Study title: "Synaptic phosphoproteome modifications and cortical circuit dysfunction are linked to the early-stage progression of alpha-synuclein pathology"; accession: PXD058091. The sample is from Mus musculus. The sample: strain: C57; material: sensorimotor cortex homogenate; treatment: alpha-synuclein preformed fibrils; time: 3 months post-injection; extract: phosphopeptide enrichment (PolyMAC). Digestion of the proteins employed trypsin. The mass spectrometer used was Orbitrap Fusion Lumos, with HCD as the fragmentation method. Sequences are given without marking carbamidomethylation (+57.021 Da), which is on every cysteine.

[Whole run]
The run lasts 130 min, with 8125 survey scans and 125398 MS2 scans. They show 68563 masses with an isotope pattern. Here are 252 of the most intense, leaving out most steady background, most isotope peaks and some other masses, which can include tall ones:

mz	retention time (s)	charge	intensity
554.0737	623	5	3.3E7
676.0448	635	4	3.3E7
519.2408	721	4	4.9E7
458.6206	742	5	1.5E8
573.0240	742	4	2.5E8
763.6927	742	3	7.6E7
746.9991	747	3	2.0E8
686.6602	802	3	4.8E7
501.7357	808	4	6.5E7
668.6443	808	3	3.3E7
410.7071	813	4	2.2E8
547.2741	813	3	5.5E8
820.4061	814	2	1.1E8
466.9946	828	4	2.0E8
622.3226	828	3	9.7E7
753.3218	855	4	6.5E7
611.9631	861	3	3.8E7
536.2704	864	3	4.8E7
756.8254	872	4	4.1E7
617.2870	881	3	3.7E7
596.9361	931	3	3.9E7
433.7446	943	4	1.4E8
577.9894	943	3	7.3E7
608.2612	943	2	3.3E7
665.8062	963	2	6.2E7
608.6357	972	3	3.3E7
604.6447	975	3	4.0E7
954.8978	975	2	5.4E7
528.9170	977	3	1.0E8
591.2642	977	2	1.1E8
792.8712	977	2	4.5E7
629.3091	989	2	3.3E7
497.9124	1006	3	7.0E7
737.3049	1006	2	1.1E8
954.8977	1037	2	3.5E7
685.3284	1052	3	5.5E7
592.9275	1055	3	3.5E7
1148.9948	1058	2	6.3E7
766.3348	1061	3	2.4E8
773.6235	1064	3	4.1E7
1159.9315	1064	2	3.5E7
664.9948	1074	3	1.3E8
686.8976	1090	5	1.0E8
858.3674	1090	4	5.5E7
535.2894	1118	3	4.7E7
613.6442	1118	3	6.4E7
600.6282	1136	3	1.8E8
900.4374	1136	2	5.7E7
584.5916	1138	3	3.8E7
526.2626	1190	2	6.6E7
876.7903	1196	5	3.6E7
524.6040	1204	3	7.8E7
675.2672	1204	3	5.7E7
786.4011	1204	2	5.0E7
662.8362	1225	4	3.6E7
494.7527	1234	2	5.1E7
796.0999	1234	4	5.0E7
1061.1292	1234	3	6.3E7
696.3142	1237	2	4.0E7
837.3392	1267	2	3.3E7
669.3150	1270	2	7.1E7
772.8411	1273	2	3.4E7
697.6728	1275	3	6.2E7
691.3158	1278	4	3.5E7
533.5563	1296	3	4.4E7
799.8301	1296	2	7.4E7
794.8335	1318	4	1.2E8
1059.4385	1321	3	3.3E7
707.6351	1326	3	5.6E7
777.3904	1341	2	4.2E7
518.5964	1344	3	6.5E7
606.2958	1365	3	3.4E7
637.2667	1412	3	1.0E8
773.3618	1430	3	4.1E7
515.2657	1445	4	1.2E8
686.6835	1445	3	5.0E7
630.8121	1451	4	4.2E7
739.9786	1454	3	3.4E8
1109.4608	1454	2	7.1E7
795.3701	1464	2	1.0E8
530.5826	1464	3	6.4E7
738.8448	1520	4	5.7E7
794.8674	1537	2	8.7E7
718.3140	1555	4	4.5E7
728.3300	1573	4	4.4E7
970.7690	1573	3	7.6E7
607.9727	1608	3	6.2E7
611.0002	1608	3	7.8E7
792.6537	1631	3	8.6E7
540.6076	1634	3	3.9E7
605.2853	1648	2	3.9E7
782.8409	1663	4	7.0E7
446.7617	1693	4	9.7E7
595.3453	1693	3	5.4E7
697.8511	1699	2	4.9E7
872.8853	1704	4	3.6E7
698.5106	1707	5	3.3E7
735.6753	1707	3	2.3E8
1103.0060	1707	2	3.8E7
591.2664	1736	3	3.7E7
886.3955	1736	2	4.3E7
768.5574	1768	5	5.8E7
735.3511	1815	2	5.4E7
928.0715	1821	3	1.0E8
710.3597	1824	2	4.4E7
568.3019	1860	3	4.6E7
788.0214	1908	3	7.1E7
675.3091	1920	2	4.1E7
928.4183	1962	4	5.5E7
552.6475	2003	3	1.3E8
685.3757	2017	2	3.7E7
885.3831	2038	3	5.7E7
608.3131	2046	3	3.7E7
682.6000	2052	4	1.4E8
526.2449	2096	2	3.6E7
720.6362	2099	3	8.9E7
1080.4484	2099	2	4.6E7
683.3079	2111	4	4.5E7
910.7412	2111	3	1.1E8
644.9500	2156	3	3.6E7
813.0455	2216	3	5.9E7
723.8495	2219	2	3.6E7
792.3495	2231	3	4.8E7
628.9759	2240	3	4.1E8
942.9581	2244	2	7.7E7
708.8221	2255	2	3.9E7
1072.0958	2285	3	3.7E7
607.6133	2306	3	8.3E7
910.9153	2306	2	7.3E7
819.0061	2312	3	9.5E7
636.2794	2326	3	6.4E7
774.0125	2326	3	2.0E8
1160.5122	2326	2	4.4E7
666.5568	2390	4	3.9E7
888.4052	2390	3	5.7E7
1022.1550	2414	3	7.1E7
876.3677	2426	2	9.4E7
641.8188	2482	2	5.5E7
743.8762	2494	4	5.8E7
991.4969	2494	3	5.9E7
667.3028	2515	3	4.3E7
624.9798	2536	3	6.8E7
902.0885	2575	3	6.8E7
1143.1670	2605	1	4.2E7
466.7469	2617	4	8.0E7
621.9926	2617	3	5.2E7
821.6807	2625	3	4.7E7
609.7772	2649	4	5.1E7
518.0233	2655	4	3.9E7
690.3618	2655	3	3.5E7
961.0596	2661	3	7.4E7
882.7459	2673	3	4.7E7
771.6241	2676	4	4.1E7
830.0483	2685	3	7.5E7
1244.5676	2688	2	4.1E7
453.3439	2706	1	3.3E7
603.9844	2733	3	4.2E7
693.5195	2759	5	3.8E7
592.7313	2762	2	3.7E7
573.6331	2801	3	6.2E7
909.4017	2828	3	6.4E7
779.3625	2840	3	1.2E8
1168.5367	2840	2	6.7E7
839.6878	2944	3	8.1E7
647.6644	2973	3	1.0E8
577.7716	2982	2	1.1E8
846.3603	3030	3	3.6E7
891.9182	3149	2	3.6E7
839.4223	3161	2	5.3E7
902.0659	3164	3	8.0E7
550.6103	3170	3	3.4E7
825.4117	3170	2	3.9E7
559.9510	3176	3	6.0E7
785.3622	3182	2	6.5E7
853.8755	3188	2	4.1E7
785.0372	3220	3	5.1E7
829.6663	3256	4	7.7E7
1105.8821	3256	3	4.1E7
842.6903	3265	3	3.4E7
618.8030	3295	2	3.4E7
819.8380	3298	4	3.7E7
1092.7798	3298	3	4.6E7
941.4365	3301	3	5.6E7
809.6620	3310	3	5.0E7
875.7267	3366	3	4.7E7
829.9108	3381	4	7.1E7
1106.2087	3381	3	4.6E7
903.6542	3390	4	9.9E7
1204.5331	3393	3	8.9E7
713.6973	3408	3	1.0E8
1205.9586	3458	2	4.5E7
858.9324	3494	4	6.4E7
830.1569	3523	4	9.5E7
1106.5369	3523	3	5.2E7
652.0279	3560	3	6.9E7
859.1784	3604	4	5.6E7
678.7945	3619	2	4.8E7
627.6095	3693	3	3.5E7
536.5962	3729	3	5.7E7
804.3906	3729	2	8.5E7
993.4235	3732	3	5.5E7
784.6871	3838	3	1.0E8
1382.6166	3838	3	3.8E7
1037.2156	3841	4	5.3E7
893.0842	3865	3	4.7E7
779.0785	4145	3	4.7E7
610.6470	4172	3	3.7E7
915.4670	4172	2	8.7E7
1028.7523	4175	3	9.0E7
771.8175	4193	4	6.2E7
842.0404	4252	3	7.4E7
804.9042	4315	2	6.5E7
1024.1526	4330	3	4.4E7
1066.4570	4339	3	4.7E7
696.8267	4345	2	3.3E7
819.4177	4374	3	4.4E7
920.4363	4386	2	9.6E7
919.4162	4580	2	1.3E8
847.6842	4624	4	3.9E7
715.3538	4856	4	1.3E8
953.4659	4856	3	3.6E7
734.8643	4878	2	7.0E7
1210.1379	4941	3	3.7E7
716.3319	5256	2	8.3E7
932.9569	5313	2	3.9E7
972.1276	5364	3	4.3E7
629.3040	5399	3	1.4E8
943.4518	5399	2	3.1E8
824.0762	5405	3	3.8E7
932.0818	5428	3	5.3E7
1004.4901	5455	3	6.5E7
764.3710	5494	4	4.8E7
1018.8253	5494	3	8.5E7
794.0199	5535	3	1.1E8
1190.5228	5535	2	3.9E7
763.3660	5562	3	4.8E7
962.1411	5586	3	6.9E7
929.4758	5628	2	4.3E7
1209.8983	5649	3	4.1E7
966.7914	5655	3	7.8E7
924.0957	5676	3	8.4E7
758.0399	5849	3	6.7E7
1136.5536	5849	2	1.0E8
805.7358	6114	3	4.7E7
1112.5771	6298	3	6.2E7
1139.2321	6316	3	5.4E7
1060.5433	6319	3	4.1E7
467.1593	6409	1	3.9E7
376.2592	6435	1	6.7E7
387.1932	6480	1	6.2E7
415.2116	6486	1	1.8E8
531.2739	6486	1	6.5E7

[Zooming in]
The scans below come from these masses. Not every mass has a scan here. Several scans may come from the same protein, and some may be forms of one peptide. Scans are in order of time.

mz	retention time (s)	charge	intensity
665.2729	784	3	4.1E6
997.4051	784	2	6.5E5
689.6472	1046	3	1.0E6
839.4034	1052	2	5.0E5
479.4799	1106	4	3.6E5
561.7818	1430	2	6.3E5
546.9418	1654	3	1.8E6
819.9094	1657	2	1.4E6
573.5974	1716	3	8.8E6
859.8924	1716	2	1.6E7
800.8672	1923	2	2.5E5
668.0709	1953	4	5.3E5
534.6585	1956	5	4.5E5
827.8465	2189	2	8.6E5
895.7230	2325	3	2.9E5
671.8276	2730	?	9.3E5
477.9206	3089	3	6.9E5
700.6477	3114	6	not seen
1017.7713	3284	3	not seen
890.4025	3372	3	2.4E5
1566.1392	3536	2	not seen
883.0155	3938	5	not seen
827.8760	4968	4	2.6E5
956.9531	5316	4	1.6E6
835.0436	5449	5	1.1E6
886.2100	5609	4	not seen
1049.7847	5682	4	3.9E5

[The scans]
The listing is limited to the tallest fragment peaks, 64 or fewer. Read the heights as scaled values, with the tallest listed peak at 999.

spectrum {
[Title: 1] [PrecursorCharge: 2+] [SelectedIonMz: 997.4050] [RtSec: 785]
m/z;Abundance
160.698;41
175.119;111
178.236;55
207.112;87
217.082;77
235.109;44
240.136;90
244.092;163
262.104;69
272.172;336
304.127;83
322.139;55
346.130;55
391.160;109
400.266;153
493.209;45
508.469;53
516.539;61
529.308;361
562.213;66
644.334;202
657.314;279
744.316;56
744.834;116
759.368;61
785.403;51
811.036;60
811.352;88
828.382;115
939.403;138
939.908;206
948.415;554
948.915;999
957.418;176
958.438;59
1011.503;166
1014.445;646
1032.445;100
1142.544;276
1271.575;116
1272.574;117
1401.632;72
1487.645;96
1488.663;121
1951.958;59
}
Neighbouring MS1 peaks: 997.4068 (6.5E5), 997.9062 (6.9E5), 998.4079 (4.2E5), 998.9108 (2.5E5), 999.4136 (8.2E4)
Best match: SSSFSEEKGES[+79.9663]DDEKPR
Confidence: secure
Annotated peaks: 948.915: parent-H3PO4++ isotope; 1014.445: y9-H3PO4; 948.415: parent-H3PO4++; 529.308: y4; 272.172: y2; 1142.544: y10-H3PO4; 644.334: y5; 957.418: y8-H3PO4; 244.092: b3-H2O; 400.266: y3; 939.403: b9; 1272.574: y11-H3PO4 isotope; 1271.575: y11-H3PO4; 828.382: y7-H3PO4; 175.119: y1; 391.160: b4-H2O; 1487.645: y13-H3PO4; 207.112: internal SF-CO; 304.127: internal SSF-H2O; 217.082: internal SE; 262.104: b3; 759.368: y6; 322.139: internal SSF; 235.109: internal SF

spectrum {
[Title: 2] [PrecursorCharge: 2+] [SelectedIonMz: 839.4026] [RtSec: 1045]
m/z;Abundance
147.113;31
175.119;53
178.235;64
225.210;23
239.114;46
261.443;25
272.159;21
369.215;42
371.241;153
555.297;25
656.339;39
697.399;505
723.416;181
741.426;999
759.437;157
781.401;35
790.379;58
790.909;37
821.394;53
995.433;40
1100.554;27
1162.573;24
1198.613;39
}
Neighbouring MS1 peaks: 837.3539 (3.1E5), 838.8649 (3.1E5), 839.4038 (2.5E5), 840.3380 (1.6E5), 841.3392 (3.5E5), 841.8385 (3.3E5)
Best match: no reliable match

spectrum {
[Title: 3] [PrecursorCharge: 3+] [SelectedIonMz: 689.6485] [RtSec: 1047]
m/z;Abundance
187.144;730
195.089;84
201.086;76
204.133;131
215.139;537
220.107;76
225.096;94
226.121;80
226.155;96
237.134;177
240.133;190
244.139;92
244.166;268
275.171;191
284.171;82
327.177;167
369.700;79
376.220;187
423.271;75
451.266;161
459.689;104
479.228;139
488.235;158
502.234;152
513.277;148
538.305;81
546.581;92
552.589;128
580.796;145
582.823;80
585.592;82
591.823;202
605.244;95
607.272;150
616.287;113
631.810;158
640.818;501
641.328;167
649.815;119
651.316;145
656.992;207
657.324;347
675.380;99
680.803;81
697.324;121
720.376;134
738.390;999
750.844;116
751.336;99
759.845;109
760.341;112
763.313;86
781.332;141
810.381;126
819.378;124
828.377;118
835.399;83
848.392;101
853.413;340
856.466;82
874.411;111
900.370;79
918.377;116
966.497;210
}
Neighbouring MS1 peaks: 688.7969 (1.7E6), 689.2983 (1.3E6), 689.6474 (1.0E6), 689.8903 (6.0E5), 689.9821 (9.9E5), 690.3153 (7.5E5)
Best match: TLVHSS[+79.9663]SDGHIDPQHTAGK
Confidence: uncertain
Could also be: TLVHSSS[+79.9663]DGHIDPQHTAGK (outside chance); TLVHS[+79.9663]SSDGHIDPQHTAGK (outside chance)
Annotated peaks for the first candidate: 738.390: y7; 187.144: a2; 215.139: b2; 657.324: parent-H3PO4+++ isotope; 853.413: y8; 966.497: y9; 656.992: parent-H3PO4+++; 275.171: y3; 376.220: y4; 237.134: internal VH; 641.328: y6; 451.266: b4; 502.234: b10-H3PO4++; 513.277: y5; 580.796: y11++; 720.376: y7-H2O; 204.133: y2; 828.377: y16-H3PO4++; 918.377: y17-NH3++; 616.287: b12-H3PO4++; 760.341: y15-H3PO4++ isotope; 759.845: y15-H3PO4++; 225.096: internal HS; 195.089: internal GH; 835.399: y8-H2O; 538.305: b5; 369.700: y7++; 423.271: a4

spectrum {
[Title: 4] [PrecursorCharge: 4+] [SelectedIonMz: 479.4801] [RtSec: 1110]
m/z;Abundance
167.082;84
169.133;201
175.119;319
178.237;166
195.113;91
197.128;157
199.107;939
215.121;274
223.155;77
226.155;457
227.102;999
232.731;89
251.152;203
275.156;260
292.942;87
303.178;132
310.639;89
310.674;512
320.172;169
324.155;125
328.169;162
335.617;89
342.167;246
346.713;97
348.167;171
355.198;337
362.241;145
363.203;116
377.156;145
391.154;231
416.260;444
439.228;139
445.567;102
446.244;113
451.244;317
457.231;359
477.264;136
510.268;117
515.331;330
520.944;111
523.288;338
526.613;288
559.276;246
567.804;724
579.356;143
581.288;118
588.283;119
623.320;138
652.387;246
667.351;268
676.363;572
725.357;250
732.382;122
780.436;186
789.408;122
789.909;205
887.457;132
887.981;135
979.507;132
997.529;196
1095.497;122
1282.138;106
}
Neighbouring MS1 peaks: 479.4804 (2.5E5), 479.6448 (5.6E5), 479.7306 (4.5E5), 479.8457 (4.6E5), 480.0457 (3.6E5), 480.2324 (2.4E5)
Best match: HLS[+79.9663]HPEPEQQHVIQR
Confidence: secure
Annotated peaks: 567.804: y9++; 416.260: y3; 457.231: b4-H3PO4; 515.331: y4; 175.119: y1; 652.387: y5; 342.167: b6-H3PO4++; 391.154: b6++; 251.152: b2; 320.172: b3-H3PO4; 623.320: y10-H2O++; 303.178: y2; 324.155: internal PEP; 510.268: y8-H2O++; 446.244: y7-NH3++; 223.155: a2

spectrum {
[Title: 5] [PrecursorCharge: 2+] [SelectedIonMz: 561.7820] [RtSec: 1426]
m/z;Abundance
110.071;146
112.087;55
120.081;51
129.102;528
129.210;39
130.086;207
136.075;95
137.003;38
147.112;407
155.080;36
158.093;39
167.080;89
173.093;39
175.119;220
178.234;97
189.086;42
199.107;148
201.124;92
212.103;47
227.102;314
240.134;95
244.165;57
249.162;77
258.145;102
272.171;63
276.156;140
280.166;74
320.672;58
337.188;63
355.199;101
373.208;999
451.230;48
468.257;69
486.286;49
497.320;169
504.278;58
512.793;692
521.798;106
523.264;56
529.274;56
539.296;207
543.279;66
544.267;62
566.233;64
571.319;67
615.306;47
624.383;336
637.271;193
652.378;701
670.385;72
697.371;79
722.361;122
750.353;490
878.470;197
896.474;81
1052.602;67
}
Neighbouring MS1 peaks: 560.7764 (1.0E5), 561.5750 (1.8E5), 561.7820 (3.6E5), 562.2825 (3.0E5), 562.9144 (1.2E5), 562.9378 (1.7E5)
Best match: RS[+79.9663]LEAIPEK
Confidence: secure
Annotated peaks: 373.208: y3; 652.378: b6-H3PO4; 512.793: parent-H3PO4++; 129.102: y1-H2O; 750.353: b6; 147.112: y1; 227.102: internal PE; 130.086: y1-NH3; 539.296: b5-H3PO4; 878.470: b8-H3PO4; 637.271: b5; 199.107: internal PE-CO; 276.156: y2; 722.361: a6; 258.145: y2-H2O; 355.199: y3-H2O; 468.257: b4-H3PO4; 566.233: b4; 112.087: immonium R-NH3; 486.286: y4

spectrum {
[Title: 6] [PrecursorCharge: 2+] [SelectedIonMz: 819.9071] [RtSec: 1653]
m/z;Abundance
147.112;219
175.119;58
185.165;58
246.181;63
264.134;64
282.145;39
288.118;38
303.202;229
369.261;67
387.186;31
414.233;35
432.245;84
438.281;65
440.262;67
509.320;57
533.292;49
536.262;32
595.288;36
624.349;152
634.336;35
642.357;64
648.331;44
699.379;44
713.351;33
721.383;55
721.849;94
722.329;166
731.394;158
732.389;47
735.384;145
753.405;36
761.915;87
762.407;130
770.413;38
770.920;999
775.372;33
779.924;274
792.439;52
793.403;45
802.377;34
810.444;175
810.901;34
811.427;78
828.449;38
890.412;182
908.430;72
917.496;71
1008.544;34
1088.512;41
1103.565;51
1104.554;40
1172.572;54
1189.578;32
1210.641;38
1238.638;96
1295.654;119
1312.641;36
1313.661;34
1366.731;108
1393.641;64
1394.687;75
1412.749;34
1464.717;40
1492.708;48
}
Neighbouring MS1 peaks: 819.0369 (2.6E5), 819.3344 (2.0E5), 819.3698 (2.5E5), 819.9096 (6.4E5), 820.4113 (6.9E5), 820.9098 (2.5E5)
Best match: VIRS[+79.9663]ADVSPTTEGVK
Confidence: secure
Annotated peaks: 770.920: parent-H3PO4++; 303.202: y3; 147.112: y1; 890.412: b8-H2O; 810.444: b8-H3PO4; 722.329: b6; 731.394: y7; 624.349: b6-H3PO4; 1295.654: b13-H3PO4; 1238.638: b12-H3PO4; 432.245: y4; 908.430: b8; 917.496: y9; 369.261: b3; 438.281: b4-H3PO4; 1393.641: b13; 246.181: y2; 185.165: a2; 509.320: b5-H3PO4; 721.383: y14-H3PO4++; 1172.572: y12-H3PO4; 1103.565: y11; 533.292: y5; 1492.708: b14; 648.331: b13-H3PO4++; 1088.512: b10-H2O; 1464.717: a14; 288.118: internal TEG; 595.288: b11-H2O++; 414.233: y4-H2O; 634.336: y6; 810.901: parent-H2O++; 1008.544: b10-H3PO4; 1189.578: b11-H2O; 536.262: b4; 387.186: internal SPTT

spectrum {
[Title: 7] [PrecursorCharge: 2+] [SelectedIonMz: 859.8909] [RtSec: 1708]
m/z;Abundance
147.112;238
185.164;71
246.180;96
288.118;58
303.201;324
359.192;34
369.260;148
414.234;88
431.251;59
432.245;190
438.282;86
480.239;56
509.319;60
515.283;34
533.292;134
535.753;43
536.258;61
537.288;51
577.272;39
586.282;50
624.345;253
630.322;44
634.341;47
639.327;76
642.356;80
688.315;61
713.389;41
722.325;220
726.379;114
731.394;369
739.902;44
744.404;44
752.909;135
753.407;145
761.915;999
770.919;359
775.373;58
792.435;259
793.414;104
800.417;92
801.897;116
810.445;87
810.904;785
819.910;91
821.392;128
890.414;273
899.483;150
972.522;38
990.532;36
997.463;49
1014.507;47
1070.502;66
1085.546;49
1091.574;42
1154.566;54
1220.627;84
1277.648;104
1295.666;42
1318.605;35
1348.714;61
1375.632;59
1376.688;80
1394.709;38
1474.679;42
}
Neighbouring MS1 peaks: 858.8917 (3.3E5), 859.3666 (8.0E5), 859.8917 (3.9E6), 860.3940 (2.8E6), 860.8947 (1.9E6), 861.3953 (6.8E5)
Against scan 6, the neutral mass is about 79.97 Da heavier. Shared peaks include that scan's b6, y1, y2, y3, y4, y5, y6 and y7. Moved by the same mass: that scan's y9 to 997.463.
Best match: VIRS[+79.9663]ADVS[+79.9663]PTTEGVK
Confidence: secure
Annotated peaks: 810.904: parent-H3PO4++; 731.394: y7; 303.201: y3; 890.414: b8-H3PO4; 624.345: b6-H3PO4; 147.112: y1; 722.325: b6; 432.245: y4; 899.483: y9-H3PO4; 369.260: b3; 533.292: y5; 821.392: b7; 246.180: y2; 800.417: y8-H3PO4; 414.234: y4-H2O; 438.282: b4-H3PO4; 185.164: a2; 536.258: b4; 688.315: b13-H3PO4++; 509.319: b5-H3PO4; 1375.632: b13-H3PO4; 288.118: internal TEG; 997.463: y9; 1085.546: y11-H3PO4; 634.341: y6; 1014.507: y10-H3PO4; 1474.679: b14-H3PO4; 713.389: y7-H2O; 1318.605: b12-H3PO4; 515.283: y5-H2O

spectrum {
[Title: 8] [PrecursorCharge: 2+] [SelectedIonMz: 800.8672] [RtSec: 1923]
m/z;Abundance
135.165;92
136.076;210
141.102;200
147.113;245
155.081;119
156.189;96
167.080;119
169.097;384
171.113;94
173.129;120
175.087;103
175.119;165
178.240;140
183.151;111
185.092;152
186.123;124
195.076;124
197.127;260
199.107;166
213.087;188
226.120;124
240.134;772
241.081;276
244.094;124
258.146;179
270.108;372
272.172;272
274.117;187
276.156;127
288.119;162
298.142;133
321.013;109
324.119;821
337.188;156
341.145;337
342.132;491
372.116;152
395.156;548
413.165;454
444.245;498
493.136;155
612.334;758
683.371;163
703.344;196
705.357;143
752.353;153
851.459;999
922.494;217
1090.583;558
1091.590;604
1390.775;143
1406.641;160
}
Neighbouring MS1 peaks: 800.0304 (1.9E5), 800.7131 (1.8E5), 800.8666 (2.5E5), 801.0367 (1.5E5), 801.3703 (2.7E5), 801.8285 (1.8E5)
Best match: [+42.0106]-S[+79.9663]ETAPAAPAAPAPAEK
Confidence: favoured
Could also be: [+42.0106]-SET[+79.9663]APAAPAAPAPAEK (outside chance)
Annotated peaks for the first candidate: 851.459: y9; 240.134: internal APA; 612.334: y6; 1091.590: y12 isotope; 1090.583: y12; 444.245: y4; 342.132: b3-H3PO4; 413.165: b4-H3PO4; 241.081: b2-H3PO4; 147.113: y1; 922.494: y10; 258.146: y2-H2O; 683.371: y7; 337.188: internal PAAP; 493.136: b4-H2O; 276.156: y2

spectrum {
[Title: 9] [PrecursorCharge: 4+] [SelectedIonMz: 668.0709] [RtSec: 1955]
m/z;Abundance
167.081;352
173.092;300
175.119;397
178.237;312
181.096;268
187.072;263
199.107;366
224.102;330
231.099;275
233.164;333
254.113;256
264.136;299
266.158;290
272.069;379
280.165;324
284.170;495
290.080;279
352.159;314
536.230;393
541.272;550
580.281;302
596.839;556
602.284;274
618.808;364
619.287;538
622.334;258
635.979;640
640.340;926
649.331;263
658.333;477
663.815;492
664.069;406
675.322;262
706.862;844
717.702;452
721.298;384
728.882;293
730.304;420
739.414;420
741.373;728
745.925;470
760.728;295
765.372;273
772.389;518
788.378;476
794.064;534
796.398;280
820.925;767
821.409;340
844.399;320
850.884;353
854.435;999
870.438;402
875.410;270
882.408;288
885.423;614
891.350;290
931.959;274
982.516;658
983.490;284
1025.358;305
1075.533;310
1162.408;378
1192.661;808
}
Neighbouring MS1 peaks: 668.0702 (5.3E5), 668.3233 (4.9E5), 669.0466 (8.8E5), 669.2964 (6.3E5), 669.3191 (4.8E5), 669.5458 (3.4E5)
Best match: ECTEGEHAEHPTVPLKDVVEQHK
Confidence: probable
Annotated peaks: 854.435: y7; 640.340: y5; 1192.661: y10; 982.516: y8; 596.839: y10++; 541.272: y4; 794.064: y21+++; 284.170: y2; 663.815: parent-NH3++++; 730.304: b13-H2O++; 739.414: y6; 664.069: parent-NH3++++ isotope; 272.069: b2-H2O; 1162.408: b10-H2O; 1075.533: y19++; 1025.358: b9-H2O; 266.158: y2-H2O; 290.080: b2; 181.096: y4+++; 622.334: y5-H2O

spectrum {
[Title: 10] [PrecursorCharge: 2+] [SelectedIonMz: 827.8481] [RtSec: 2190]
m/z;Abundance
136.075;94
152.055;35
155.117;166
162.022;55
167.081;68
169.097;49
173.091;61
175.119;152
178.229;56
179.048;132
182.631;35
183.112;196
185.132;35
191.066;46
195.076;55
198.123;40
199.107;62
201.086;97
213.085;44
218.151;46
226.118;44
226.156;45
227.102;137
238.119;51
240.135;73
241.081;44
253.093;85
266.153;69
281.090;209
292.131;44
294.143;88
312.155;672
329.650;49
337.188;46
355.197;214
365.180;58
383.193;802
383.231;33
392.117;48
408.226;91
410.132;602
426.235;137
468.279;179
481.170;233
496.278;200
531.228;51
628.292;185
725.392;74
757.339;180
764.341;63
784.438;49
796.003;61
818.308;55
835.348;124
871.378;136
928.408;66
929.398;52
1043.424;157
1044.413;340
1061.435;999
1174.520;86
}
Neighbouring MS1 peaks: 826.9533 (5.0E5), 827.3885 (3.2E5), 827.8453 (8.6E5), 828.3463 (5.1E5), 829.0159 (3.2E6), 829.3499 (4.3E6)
Best match: S[+79.9663]LEAIPEKASDENGD
Confidence: probable
Annotated peaks: 1061.435: y10; 383.193: b4-H3PO4; 312.155: b3-H3PO4; 410.132: b3; 1044.413: y10-NH3; 481.170: b4; 355.197: internal PEK; 281.090: b2; 496.278: b5-H3PO4; 183.112: b2-H3PO4; 628.292: internal PEKASD; 468.279: internal IPEK; 1043.424: y10-H2O; 426.235: internal PEKA; 227.102: internal PE; 835.348: y8; 201.086: internal EA; 1174.520: y11; 253.093: a2; 199.107: internal PE-CO; 173.091: internal EA-CO; 818.308: y8-NH3; 531.228: y10++; 392.117: b3-H2O; 337.188: internal PEK-H2O; 191.066: y2

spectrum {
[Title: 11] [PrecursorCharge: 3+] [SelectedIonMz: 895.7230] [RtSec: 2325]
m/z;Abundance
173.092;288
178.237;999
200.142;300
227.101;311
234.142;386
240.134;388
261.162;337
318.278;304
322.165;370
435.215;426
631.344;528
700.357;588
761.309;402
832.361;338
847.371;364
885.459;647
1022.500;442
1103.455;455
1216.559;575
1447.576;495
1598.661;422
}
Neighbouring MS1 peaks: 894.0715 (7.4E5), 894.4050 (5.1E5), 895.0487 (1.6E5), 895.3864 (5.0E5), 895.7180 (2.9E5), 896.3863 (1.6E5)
Best match: TEEDRENTQIDDTEPLS[+79.9663]PVSNSK with an M+1 precursor
Confidence: probable
Annotated peaks: 700.357: y7-H3PO4; 1216.559: b10; 631.344: y6; 1103.455: b9; 435.215: y4; 234.142: y2

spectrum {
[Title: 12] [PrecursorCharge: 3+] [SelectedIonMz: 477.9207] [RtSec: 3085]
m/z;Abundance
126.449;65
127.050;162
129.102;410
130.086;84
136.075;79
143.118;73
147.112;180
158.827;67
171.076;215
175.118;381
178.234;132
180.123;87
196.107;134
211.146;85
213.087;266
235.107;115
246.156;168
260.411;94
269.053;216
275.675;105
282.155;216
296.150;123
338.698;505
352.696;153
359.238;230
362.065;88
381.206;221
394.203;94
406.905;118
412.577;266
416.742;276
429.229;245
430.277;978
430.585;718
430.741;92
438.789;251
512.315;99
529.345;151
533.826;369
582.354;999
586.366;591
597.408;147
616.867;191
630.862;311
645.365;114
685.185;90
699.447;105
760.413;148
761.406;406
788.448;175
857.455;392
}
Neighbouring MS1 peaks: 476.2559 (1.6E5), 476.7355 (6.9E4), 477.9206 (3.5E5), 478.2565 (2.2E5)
Best match: TS[+79.9663]PGRGPLGVALAR
Confidence: probable
Annotated peaks: 582.354: y12++; 430.277: y4; 586.366: y6; 175.118: y1; 533.826: y11++; 359.238: y3; 269.053: b2; 171.076: b2-H3PO4; 616.867: y13-H3PO4++; 246.156: y2; 529.345: y5; 699.447: y7; 512.315: y5-NH3; 180.123: y3++

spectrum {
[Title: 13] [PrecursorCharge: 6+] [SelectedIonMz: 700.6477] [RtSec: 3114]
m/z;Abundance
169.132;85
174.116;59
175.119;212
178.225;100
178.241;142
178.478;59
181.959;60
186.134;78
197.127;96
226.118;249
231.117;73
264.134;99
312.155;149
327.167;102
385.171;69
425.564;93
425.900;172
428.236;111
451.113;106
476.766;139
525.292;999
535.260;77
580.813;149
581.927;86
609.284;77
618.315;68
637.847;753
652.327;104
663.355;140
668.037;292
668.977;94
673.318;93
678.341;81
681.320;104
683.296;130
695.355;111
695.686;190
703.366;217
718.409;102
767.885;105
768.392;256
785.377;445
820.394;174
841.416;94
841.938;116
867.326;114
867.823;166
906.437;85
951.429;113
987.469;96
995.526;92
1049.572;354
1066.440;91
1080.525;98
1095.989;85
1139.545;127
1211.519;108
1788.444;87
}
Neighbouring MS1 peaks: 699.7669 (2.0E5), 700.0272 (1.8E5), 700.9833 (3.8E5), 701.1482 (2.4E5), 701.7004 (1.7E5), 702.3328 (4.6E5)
Best match: GSGEKPASAPVDDTES[+79.9663]LHSQGEEEFEMPQPPHGHVLHR
Confidence: outside chance
Could also be: GSGEKPASAPVDDTESLHS[+79.9663]QGEEEFEMPQPPHGHVLHR (outside chance); GSGEKPASAPVDDT[+79.9663]ESLHSQGEEEFEMPQPPHGHVLHR (outside chance)
Annotated peaks for the first candidate: 525.292: y9++; 637.847: y11++; 785.377: b9; 1049.572: y9; 226.118: internal PQ; 703.366: y12++; 175.119: y1; 312.155: internal PVD; 580.813: y10-NH3++; 476.766: y8++; 428.236: y7++; 767.885: y13++; 718.409: y6; 327.167: internal PASA; 197.127: internal PV; 841.416: y14++; 425.564: y11+++; 169.132: internal PV-CO

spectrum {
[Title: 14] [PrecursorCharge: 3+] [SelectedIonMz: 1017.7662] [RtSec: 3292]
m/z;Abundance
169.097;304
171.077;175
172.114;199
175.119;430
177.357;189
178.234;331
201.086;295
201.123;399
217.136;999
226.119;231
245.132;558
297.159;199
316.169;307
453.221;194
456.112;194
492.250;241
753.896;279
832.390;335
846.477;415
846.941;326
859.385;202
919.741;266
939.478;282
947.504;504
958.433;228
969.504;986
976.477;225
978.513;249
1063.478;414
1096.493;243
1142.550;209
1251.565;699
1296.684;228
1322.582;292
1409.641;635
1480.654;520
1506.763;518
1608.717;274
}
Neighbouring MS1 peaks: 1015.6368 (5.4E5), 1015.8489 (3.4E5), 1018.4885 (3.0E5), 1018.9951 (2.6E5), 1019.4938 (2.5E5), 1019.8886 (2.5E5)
Best match: MLAESDDS[+79.9663]GDEESVSQTDKTELQSTLR
Confidence: uncertain
Could also be: MLAES[+79.9663]DDSGDEESVSQTDKTELQSTLR (uncertain)
Annotated peaks for the first candidate: 217.136: a2; 245.132: b2; 1506.763: y13; 947.504: y8; 175.119: y1; 846.477: y7; 846.941: y15++; 316.169: b3; 753.896: y13++

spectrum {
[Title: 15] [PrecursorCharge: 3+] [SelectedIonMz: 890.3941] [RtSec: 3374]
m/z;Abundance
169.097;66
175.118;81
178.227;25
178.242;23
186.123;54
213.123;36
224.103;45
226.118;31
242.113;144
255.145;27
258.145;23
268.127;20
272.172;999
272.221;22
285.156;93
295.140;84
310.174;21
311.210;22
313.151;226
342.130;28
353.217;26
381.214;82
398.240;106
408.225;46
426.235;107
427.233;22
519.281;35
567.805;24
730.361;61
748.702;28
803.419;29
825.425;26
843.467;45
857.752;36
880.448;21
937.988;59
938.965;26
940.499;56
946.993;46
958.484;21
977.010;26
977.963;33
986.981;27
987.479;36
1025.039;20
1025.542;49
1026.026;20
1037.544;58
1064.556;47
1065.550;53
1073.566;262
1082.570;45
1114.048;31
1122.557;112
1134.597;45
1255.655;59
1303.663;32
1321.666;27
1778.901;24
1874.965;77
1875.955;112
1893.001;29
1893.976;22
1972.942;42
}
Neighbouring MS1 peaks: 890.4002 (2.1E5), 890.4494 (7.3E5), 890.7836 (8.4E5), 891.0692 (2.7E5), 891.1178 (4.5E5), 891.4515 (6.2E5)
Best match: SSQSLEEKSQS[+79.9663]PS[+79.9663]PPPLPEDLEK
Confidence: outside chance
Could also be: S[+79.9663]SQSLEEKSQS[+79.9663]PSPPPLPEDLEK (outside chance); SSQS[+79.9663]LEEKSQS[+79.9663]PSPPPLPEDLEK (outside chance); SS[+79.9663]QSLEEKSQS[+79.9663]PSPPPLPEDLEK (outside chance)
Annotated peaks for the first candidate: 730.361: y6; 1037.544: y9; 940.499: y8; 1134.597: y10; 519.281: y9++; 825.425: y7-H2O; 567.805: y10++; 258.145: y2-H2O

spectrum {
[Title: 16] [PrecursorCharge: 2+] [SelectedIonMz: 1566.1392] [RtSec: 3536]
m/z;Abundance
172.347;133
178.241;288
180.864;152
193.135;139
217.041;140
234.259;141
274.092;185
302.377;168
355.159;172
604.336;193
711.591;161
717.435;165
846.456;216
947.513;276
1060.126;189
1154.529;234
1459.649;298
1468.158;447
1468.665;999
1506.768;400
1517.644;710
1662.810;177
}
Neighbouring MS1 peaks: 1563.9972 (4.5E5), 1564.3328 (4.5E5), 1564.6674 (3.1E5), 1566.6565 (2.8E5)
Best match: MLAES[+79.9663]DDS[+79.9663]GDEESVSQTDKTELQSTLR
Confidence: outside chance
Could also be: MLAES[+79.9663]DDSGDEES[+79.9663]VSQTDKTELQSTLR (outside chance); MLAESDDS[+79.9663]GDEES[+79.9663]VSQTDKTELQSTLR (outside chance)
Annotated peaks for the first candidate: 1506.768: y13; 947.513: y8; 846.456: y7; 604.336: y5; 717.435: y6

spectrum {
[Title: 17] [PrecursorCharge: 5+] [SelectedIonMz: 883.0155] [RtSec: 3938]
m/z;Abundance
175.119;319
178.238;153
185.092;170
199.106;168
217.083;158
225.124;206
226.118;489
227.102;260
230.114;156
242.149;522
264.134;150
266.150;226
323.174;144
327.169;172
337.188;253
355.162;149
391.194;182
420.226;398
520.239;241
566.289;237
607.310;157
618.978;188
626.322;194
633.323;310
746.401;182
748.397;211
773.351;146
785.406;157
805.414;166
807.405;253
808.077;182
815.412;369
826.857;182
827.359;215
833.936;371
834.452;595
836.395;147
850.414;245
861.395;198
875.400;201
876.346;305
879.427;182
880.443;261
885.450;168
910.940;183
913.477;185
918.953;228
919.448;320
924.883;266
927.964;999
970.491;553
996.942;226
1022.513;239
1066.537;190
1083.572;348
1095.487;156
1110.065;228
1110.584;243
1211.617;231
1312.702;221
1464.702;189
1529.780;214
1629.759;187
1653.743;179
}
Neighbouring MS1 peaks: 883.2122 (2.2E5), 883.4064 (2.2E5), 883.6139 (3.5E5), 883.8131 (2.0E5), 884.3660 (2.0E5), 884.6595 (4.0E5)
Best match: LQPEQGS[+79.9663]PKKCEAEEAEPPAATQPQTSETQISHLLESER
Confidence: probable
Annotated peaks: 927.964: y16++; 970.491: y8; 242.149: b2; 815.412: y14++; 1083.572: y9; 919.448: y16-NH3++; 175.119: y1; 633.323: y5; 337.188: internal PPAA; 807.405: y22+++; 850.414: y23+++; 520.239: y4; 566.289: internal PPAATQ; 1211.617: y10; 918.953: y16-H2O++; 266.150: internal PPA; 1312.702: y11; 225.124: b2-NH3; 1066.537: y9-NH3; 618.978: y16+++; 746.401: y6; 879.427: y15++; 391.194: y3; 355.162: internal QPE

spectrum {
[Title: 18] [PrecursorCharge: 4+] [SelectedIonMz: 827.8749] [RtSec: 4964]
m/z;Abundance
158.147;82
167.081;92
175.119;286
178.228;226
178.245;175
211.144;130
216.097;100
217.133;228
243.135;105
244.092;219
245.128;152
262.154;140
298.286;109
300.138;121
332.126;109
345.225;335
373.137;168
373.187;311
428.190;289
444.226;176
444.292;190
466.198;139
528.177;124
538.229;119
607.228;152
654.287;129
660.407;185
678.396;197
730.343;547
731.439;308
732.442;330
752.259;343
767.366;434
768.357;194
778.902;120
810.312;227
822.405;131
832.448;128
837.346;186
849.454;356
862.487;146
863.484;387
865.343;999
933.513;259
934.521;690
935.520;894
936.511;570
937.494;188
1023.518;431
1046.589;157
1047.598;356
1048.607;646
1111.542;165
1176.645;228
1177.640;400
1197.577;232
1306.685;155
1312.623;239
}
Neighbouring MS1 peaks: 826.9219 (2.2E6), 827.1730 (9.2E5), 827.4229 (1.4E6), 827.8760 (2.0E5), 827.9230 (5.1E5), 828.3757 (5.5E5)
Best match: RSDS[+79.9663]PEIPFQAATGSSDGLDSSSSGNSFVGLR
Confidence: favoured
Could also be: RS[+79.9663]DSPEIPFQAATGSSDGLDSSSSGNSFVGLR (outside chance)
Annotated peaks for the first candidate: 865.343: b7; 767.366: b7-H3PO4; 1023.518: y10; 849.454: y8; 752.259: b6; 345.225: y3; 373.187: internal PFQ; 428.190: b4-H3PO4; 175.119: y1; 1312.623: y13; 1197.577: y12; 678.396: y6; 444.292: y4; 837.346: a7; 444.226: internal PFQA; 654.287: b6-H3PO4

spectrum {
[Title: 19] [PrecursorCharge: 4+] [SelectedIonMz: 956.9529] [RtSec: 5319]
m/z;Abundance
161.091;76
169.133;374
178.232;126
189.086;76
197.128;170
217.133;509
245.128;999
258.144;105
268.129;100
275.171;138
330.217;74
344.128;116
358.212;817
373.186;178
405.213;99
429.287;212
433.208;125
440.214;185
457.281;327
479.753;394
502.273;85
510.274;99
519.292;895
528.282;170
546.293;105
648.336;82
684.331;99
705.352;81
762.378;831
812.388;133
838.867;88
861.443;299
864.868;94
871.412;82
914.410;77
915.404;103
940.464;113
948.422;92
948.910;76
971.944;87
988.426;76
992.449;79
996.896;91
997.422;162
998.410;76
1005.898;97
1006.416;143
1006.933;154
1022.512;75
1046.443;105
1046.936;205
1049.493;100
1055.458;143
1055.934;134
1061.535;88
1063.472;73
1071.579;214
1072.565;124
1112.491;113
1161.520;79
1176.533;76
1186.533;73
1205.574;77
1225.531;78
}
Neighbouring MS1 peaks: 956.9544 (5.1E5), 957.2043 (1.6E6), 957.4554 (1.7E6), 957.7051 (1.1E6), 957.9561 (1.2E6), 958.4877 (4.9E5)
Best match: STPFIVPSS[+79.9663]PTEQGGRKDEPMDMSVIPVGGEPFQK
Confidence: uncertain
Could also be: STPFIVPS[+79.9663]SPTEQGGRKDEPMDMSVIPVGGEPFQK (outside chance); STPFIVPSSPT[+79.9663]EQGGRKDEPMDMSVIPVGGEPFQK (outside chance)
Annotated peaks for the first candidate: 519.292: y4; 762.378: y7; 358.212: internal PFI; 479.753: y9++; 457.281: internal PFIV; 861.443: y8; 1071.579: y10; 440.214: internal PVGGE; 373.186: internal PFQ; 528.282: b5-H2O; 275.171: y2; 433.208: b4; 344.128: internal PMD; 258.144: a3; 546.293: b5; 268.129: b3-H2O; 405.213: y3-NH3; 648.336: y5; 705.352: y6; 1161.520: b21++; 1176.533: b11-H2O; 189.086: b2; 161.091: a2

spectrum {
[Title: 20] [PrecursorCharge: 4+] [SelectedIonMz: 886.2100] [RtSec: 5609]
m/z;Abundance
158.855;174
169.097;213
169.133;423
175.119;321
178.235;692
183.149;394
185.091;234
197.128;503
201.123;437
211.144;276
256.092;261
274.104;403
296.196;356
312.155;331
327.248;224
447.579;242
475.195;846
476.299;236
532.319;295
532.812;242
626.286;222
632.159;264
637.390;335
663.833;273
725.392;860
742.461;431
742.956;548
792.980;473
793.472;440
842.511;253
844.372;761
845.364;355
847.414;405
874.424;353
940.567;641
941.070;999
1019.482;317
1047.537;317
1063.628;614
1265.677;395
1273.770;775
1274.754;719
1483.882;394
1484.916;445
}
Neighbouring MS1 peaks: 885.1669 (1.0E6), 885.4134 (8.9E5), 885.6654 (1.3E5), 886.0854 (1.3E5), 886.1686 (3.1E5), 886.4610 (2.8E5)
Best match: DSAAPS[+79.9663]PIPASDSLSADPVVTPLPLPLKPGEPGLR
Confidence: outside chance
Could also be: DSAAPSPIPASDSLS[+79.9663]ADPVVTPLPLPLKPGEPGLR (outside chance); DSAAPSPIPASDS[+79.9663]LSADPVVTPLPLPLKPGEPGLR (outside chance); DSAAPSPIPAS[+79.9663]DSLSADPVVTPLPLPLKPGEPGLR (outside chance)
Annotated peaks for the first candidate: 941.070: y18++ isotope; 725.392: y7; 475.195: internal PS[+79.9663]PI; 1273.770: y12; 940.567: y18++; 1063.628: y10; 742.956: y14++ isotope; 792.980: y15++; 742.461: y14++; 274.104: b3; 1483.882: y14; 296.196: internal PVV; 637.390: y12++; 312.155: internal DPV; 175.119: y1; 532.319: y10++; 256.092: b3-H2O; 842.511: y16++

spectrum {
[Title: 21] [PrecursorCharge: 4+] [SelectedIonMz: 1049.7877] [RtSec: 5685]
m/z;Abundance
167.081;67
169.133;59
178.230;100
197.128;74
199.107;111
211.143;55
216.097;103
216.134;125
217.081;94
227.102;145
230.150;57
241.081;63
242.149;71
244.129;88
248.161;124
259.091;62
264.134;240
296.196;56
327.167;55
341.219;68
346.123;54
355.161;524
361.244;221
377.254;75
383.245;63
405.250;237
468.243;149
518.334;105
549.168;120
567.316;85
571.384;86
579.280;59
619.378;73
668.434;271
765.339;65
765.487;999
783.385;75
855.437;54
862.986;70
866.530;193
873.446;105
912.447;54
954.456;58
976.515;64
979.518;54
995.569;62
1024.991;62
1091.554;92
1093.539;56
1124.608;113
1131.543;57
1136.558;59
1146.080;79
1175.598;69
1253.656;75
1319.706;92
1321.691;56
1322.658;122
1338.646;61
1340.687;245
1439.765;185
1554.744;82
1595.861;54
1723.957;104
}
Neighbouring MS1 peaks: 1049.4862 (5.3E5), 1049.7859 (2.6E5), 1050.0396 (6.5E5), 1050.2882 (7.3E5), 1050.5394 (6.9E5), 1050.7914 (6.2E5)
Best match: SQS[+79.9663]PSPPPLPEDLEKAPVVLQPEQIVSEEETPPPLLTK
Confidence: uncertain
Could also be: SQSPS[+79.9663]PPPLPEDLEKAPVVLQPEQIVSEEETPPPLLTK (outside chance)
Annotated peaks for the first candidate: 765.487: y7; 355.161: internal QPE; 668.434: y6; 1340.687: y12; 405.250: internal PPPL; 361.244: y3; 866.530: y8; 1439.765: y13; 468.243: internal LQPE; 227.102: internal PE; 248.161: y2; 1322.658: b24++; 549.168: b5-H2O; 1124.608: y10; 199.107: internal TP; 873.446: b9-H3PO4; 518.334: internal PPPLL; 216.097: b2; 217.081: internal SE; 571.384: y5; 1253.656: y11; 197.128: internal PV; 619.378: internal PPPLLT; 242.149: internal LQ; 341.219: internal VLQ; 383.245: y7++; 241.081: internal EE-H2O; 259.091: internal EE; 995.569: y9; 1024.991: b19++; 1136.558: b21-H2O++; 169.133: internal PV-CO; 230.150: y2-H2O; 296.196: internal PVV; 211.143: internal PL; 346.123: internal SEE

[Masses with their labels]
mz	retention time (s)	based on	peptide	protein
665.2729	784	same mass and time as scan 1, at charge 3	SSSFSEEKGES[+79.9663]DDEKPR	Acin1
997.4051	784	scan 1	SSSFSEEKGES[+79.9663]DDEKPR	Acin1
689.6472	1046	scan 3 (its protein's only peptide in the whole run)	TLVHSS[+79.9663]SDGHIDPQHTAGK (site uncertain)	Tab3 (rests on one peptide)
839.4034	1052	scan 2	unknown	-
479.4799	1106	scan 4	HLS[+79.9663]HPEPEQQHVIQR	Acin1
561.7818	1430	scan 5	RS[+79.9663]LEAIPEK	Plcl2
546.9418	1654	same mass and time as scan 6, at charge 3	VIRS[+79.9663]ADVSPTTEGVK	Trim2
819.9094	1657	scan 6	VIRS[+79.9663]ADVSPTTEGVK	Trim2
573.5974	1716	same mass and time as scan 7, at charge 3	VIRS[+79.9663]ADVS[+79.9663]PTTEGVK	Trim2
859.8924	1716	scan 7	VIRS[+79.9663]ADVS[+79.9663]PTTEGVK	Trim2
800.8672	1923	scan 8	[+42.0106]-S[+79.9663]ETAPAAPAAPAPAEK (site uncertain)	H1-4
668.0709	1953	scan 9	ECTEGEHAEHPTVPLKDVVEQHK	Trim2
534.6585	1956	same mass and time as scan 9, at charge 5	ECTEGEHAEHPTVPLKDVVEQHK	Trim2
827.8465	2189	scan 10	S[+79.9663]LEAIPEKASDENGD	Plcl2
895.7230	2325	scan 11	TEEDRENTQIDDTEPLS[+79.9663]PVSNSK with an M+1 precursor	Tp53bp1
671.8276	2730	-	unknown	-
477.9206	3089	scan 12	TS[+79.9663]PGRGPLGVALAR	Plcl2
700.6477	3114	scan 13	GSGEKPASAPVDDTES[+79.9663]LHSQGEEEFEMPQPPHGHVLHR (site uncertain)	Tp53bp1
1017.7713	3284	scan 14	MLAESDDS[+79.9663]GDEESVSQTDKTELQSTLR (site uncertain)	Osbp
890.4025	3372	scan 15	SSQSLEEKSQS[+79.9663]PS[+79.9663]PPPLPEDLEK (only a guess)	Acin1, if the peptide is right
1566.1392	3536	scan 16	MLAES[+79.9663]DDS[+79.9663]GDEESVSQTDKTELQSTLR (only a guess)	Osbp, if the peptide is right
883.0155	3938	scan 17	LQPEQGS[+79.9663]PKKCEAEEAEPPAATQPQTSETQISHLLESER	Acin1
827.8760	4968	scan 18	RSDS[+79.9663]PEIPFQAATGSSDGLDSSSSGNSFVGLR (site uncertain)	Tp53bp1
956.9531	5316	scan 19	STPFIVPSS[+79.9663]PTEQGGRKDEPMDMSVIPVGGEPFQK (site uncertain)	Tp53bp1
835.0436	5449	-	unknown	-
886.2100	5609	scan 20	DSAAPS[+79.9663]PIPASDSLSADPVVTPLPLPLKPGEPGLR (site uncertain)	Fkbp15
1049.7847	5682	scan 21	SQS[+79.9663]PSPPPLPEDLEKAPVVLQPEQIVSEEETPPPLLTK (site uncertain)	Acin1

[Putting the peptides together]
- Scans 1, 4, 17 and 21: 4 peptides of Apoptotic chromatin condensation inducer in the nucleus (Acin1, Q9JIX8). These scans cover residues 206-222, 387-424 and 708-761 of its 1338 residues. Scan 15 may belong here too.
- Scans 5, 10 and 12: 3 peptides of Inactive phospholipase C-like protein 2 (Plcl2, Q8K394). These scans cover residues 71-84 and 1113-1128 of its 1128 residues.
- Scans 6, 7 and 9: 2 peptides of Tripartite motif-containing protein 2 (Trim2, Q9ESN6). These scans cover residues 140-162 and 421-435 of its 744 residues.
- Scans 11, 13, 18 and 19: 4 peptides of TP53-binding protein 1 (Tp53bp1, P70399). These scans cover residues 374-408, 536-558, 1198-1235 and 1456-1487 of its 1969 residues.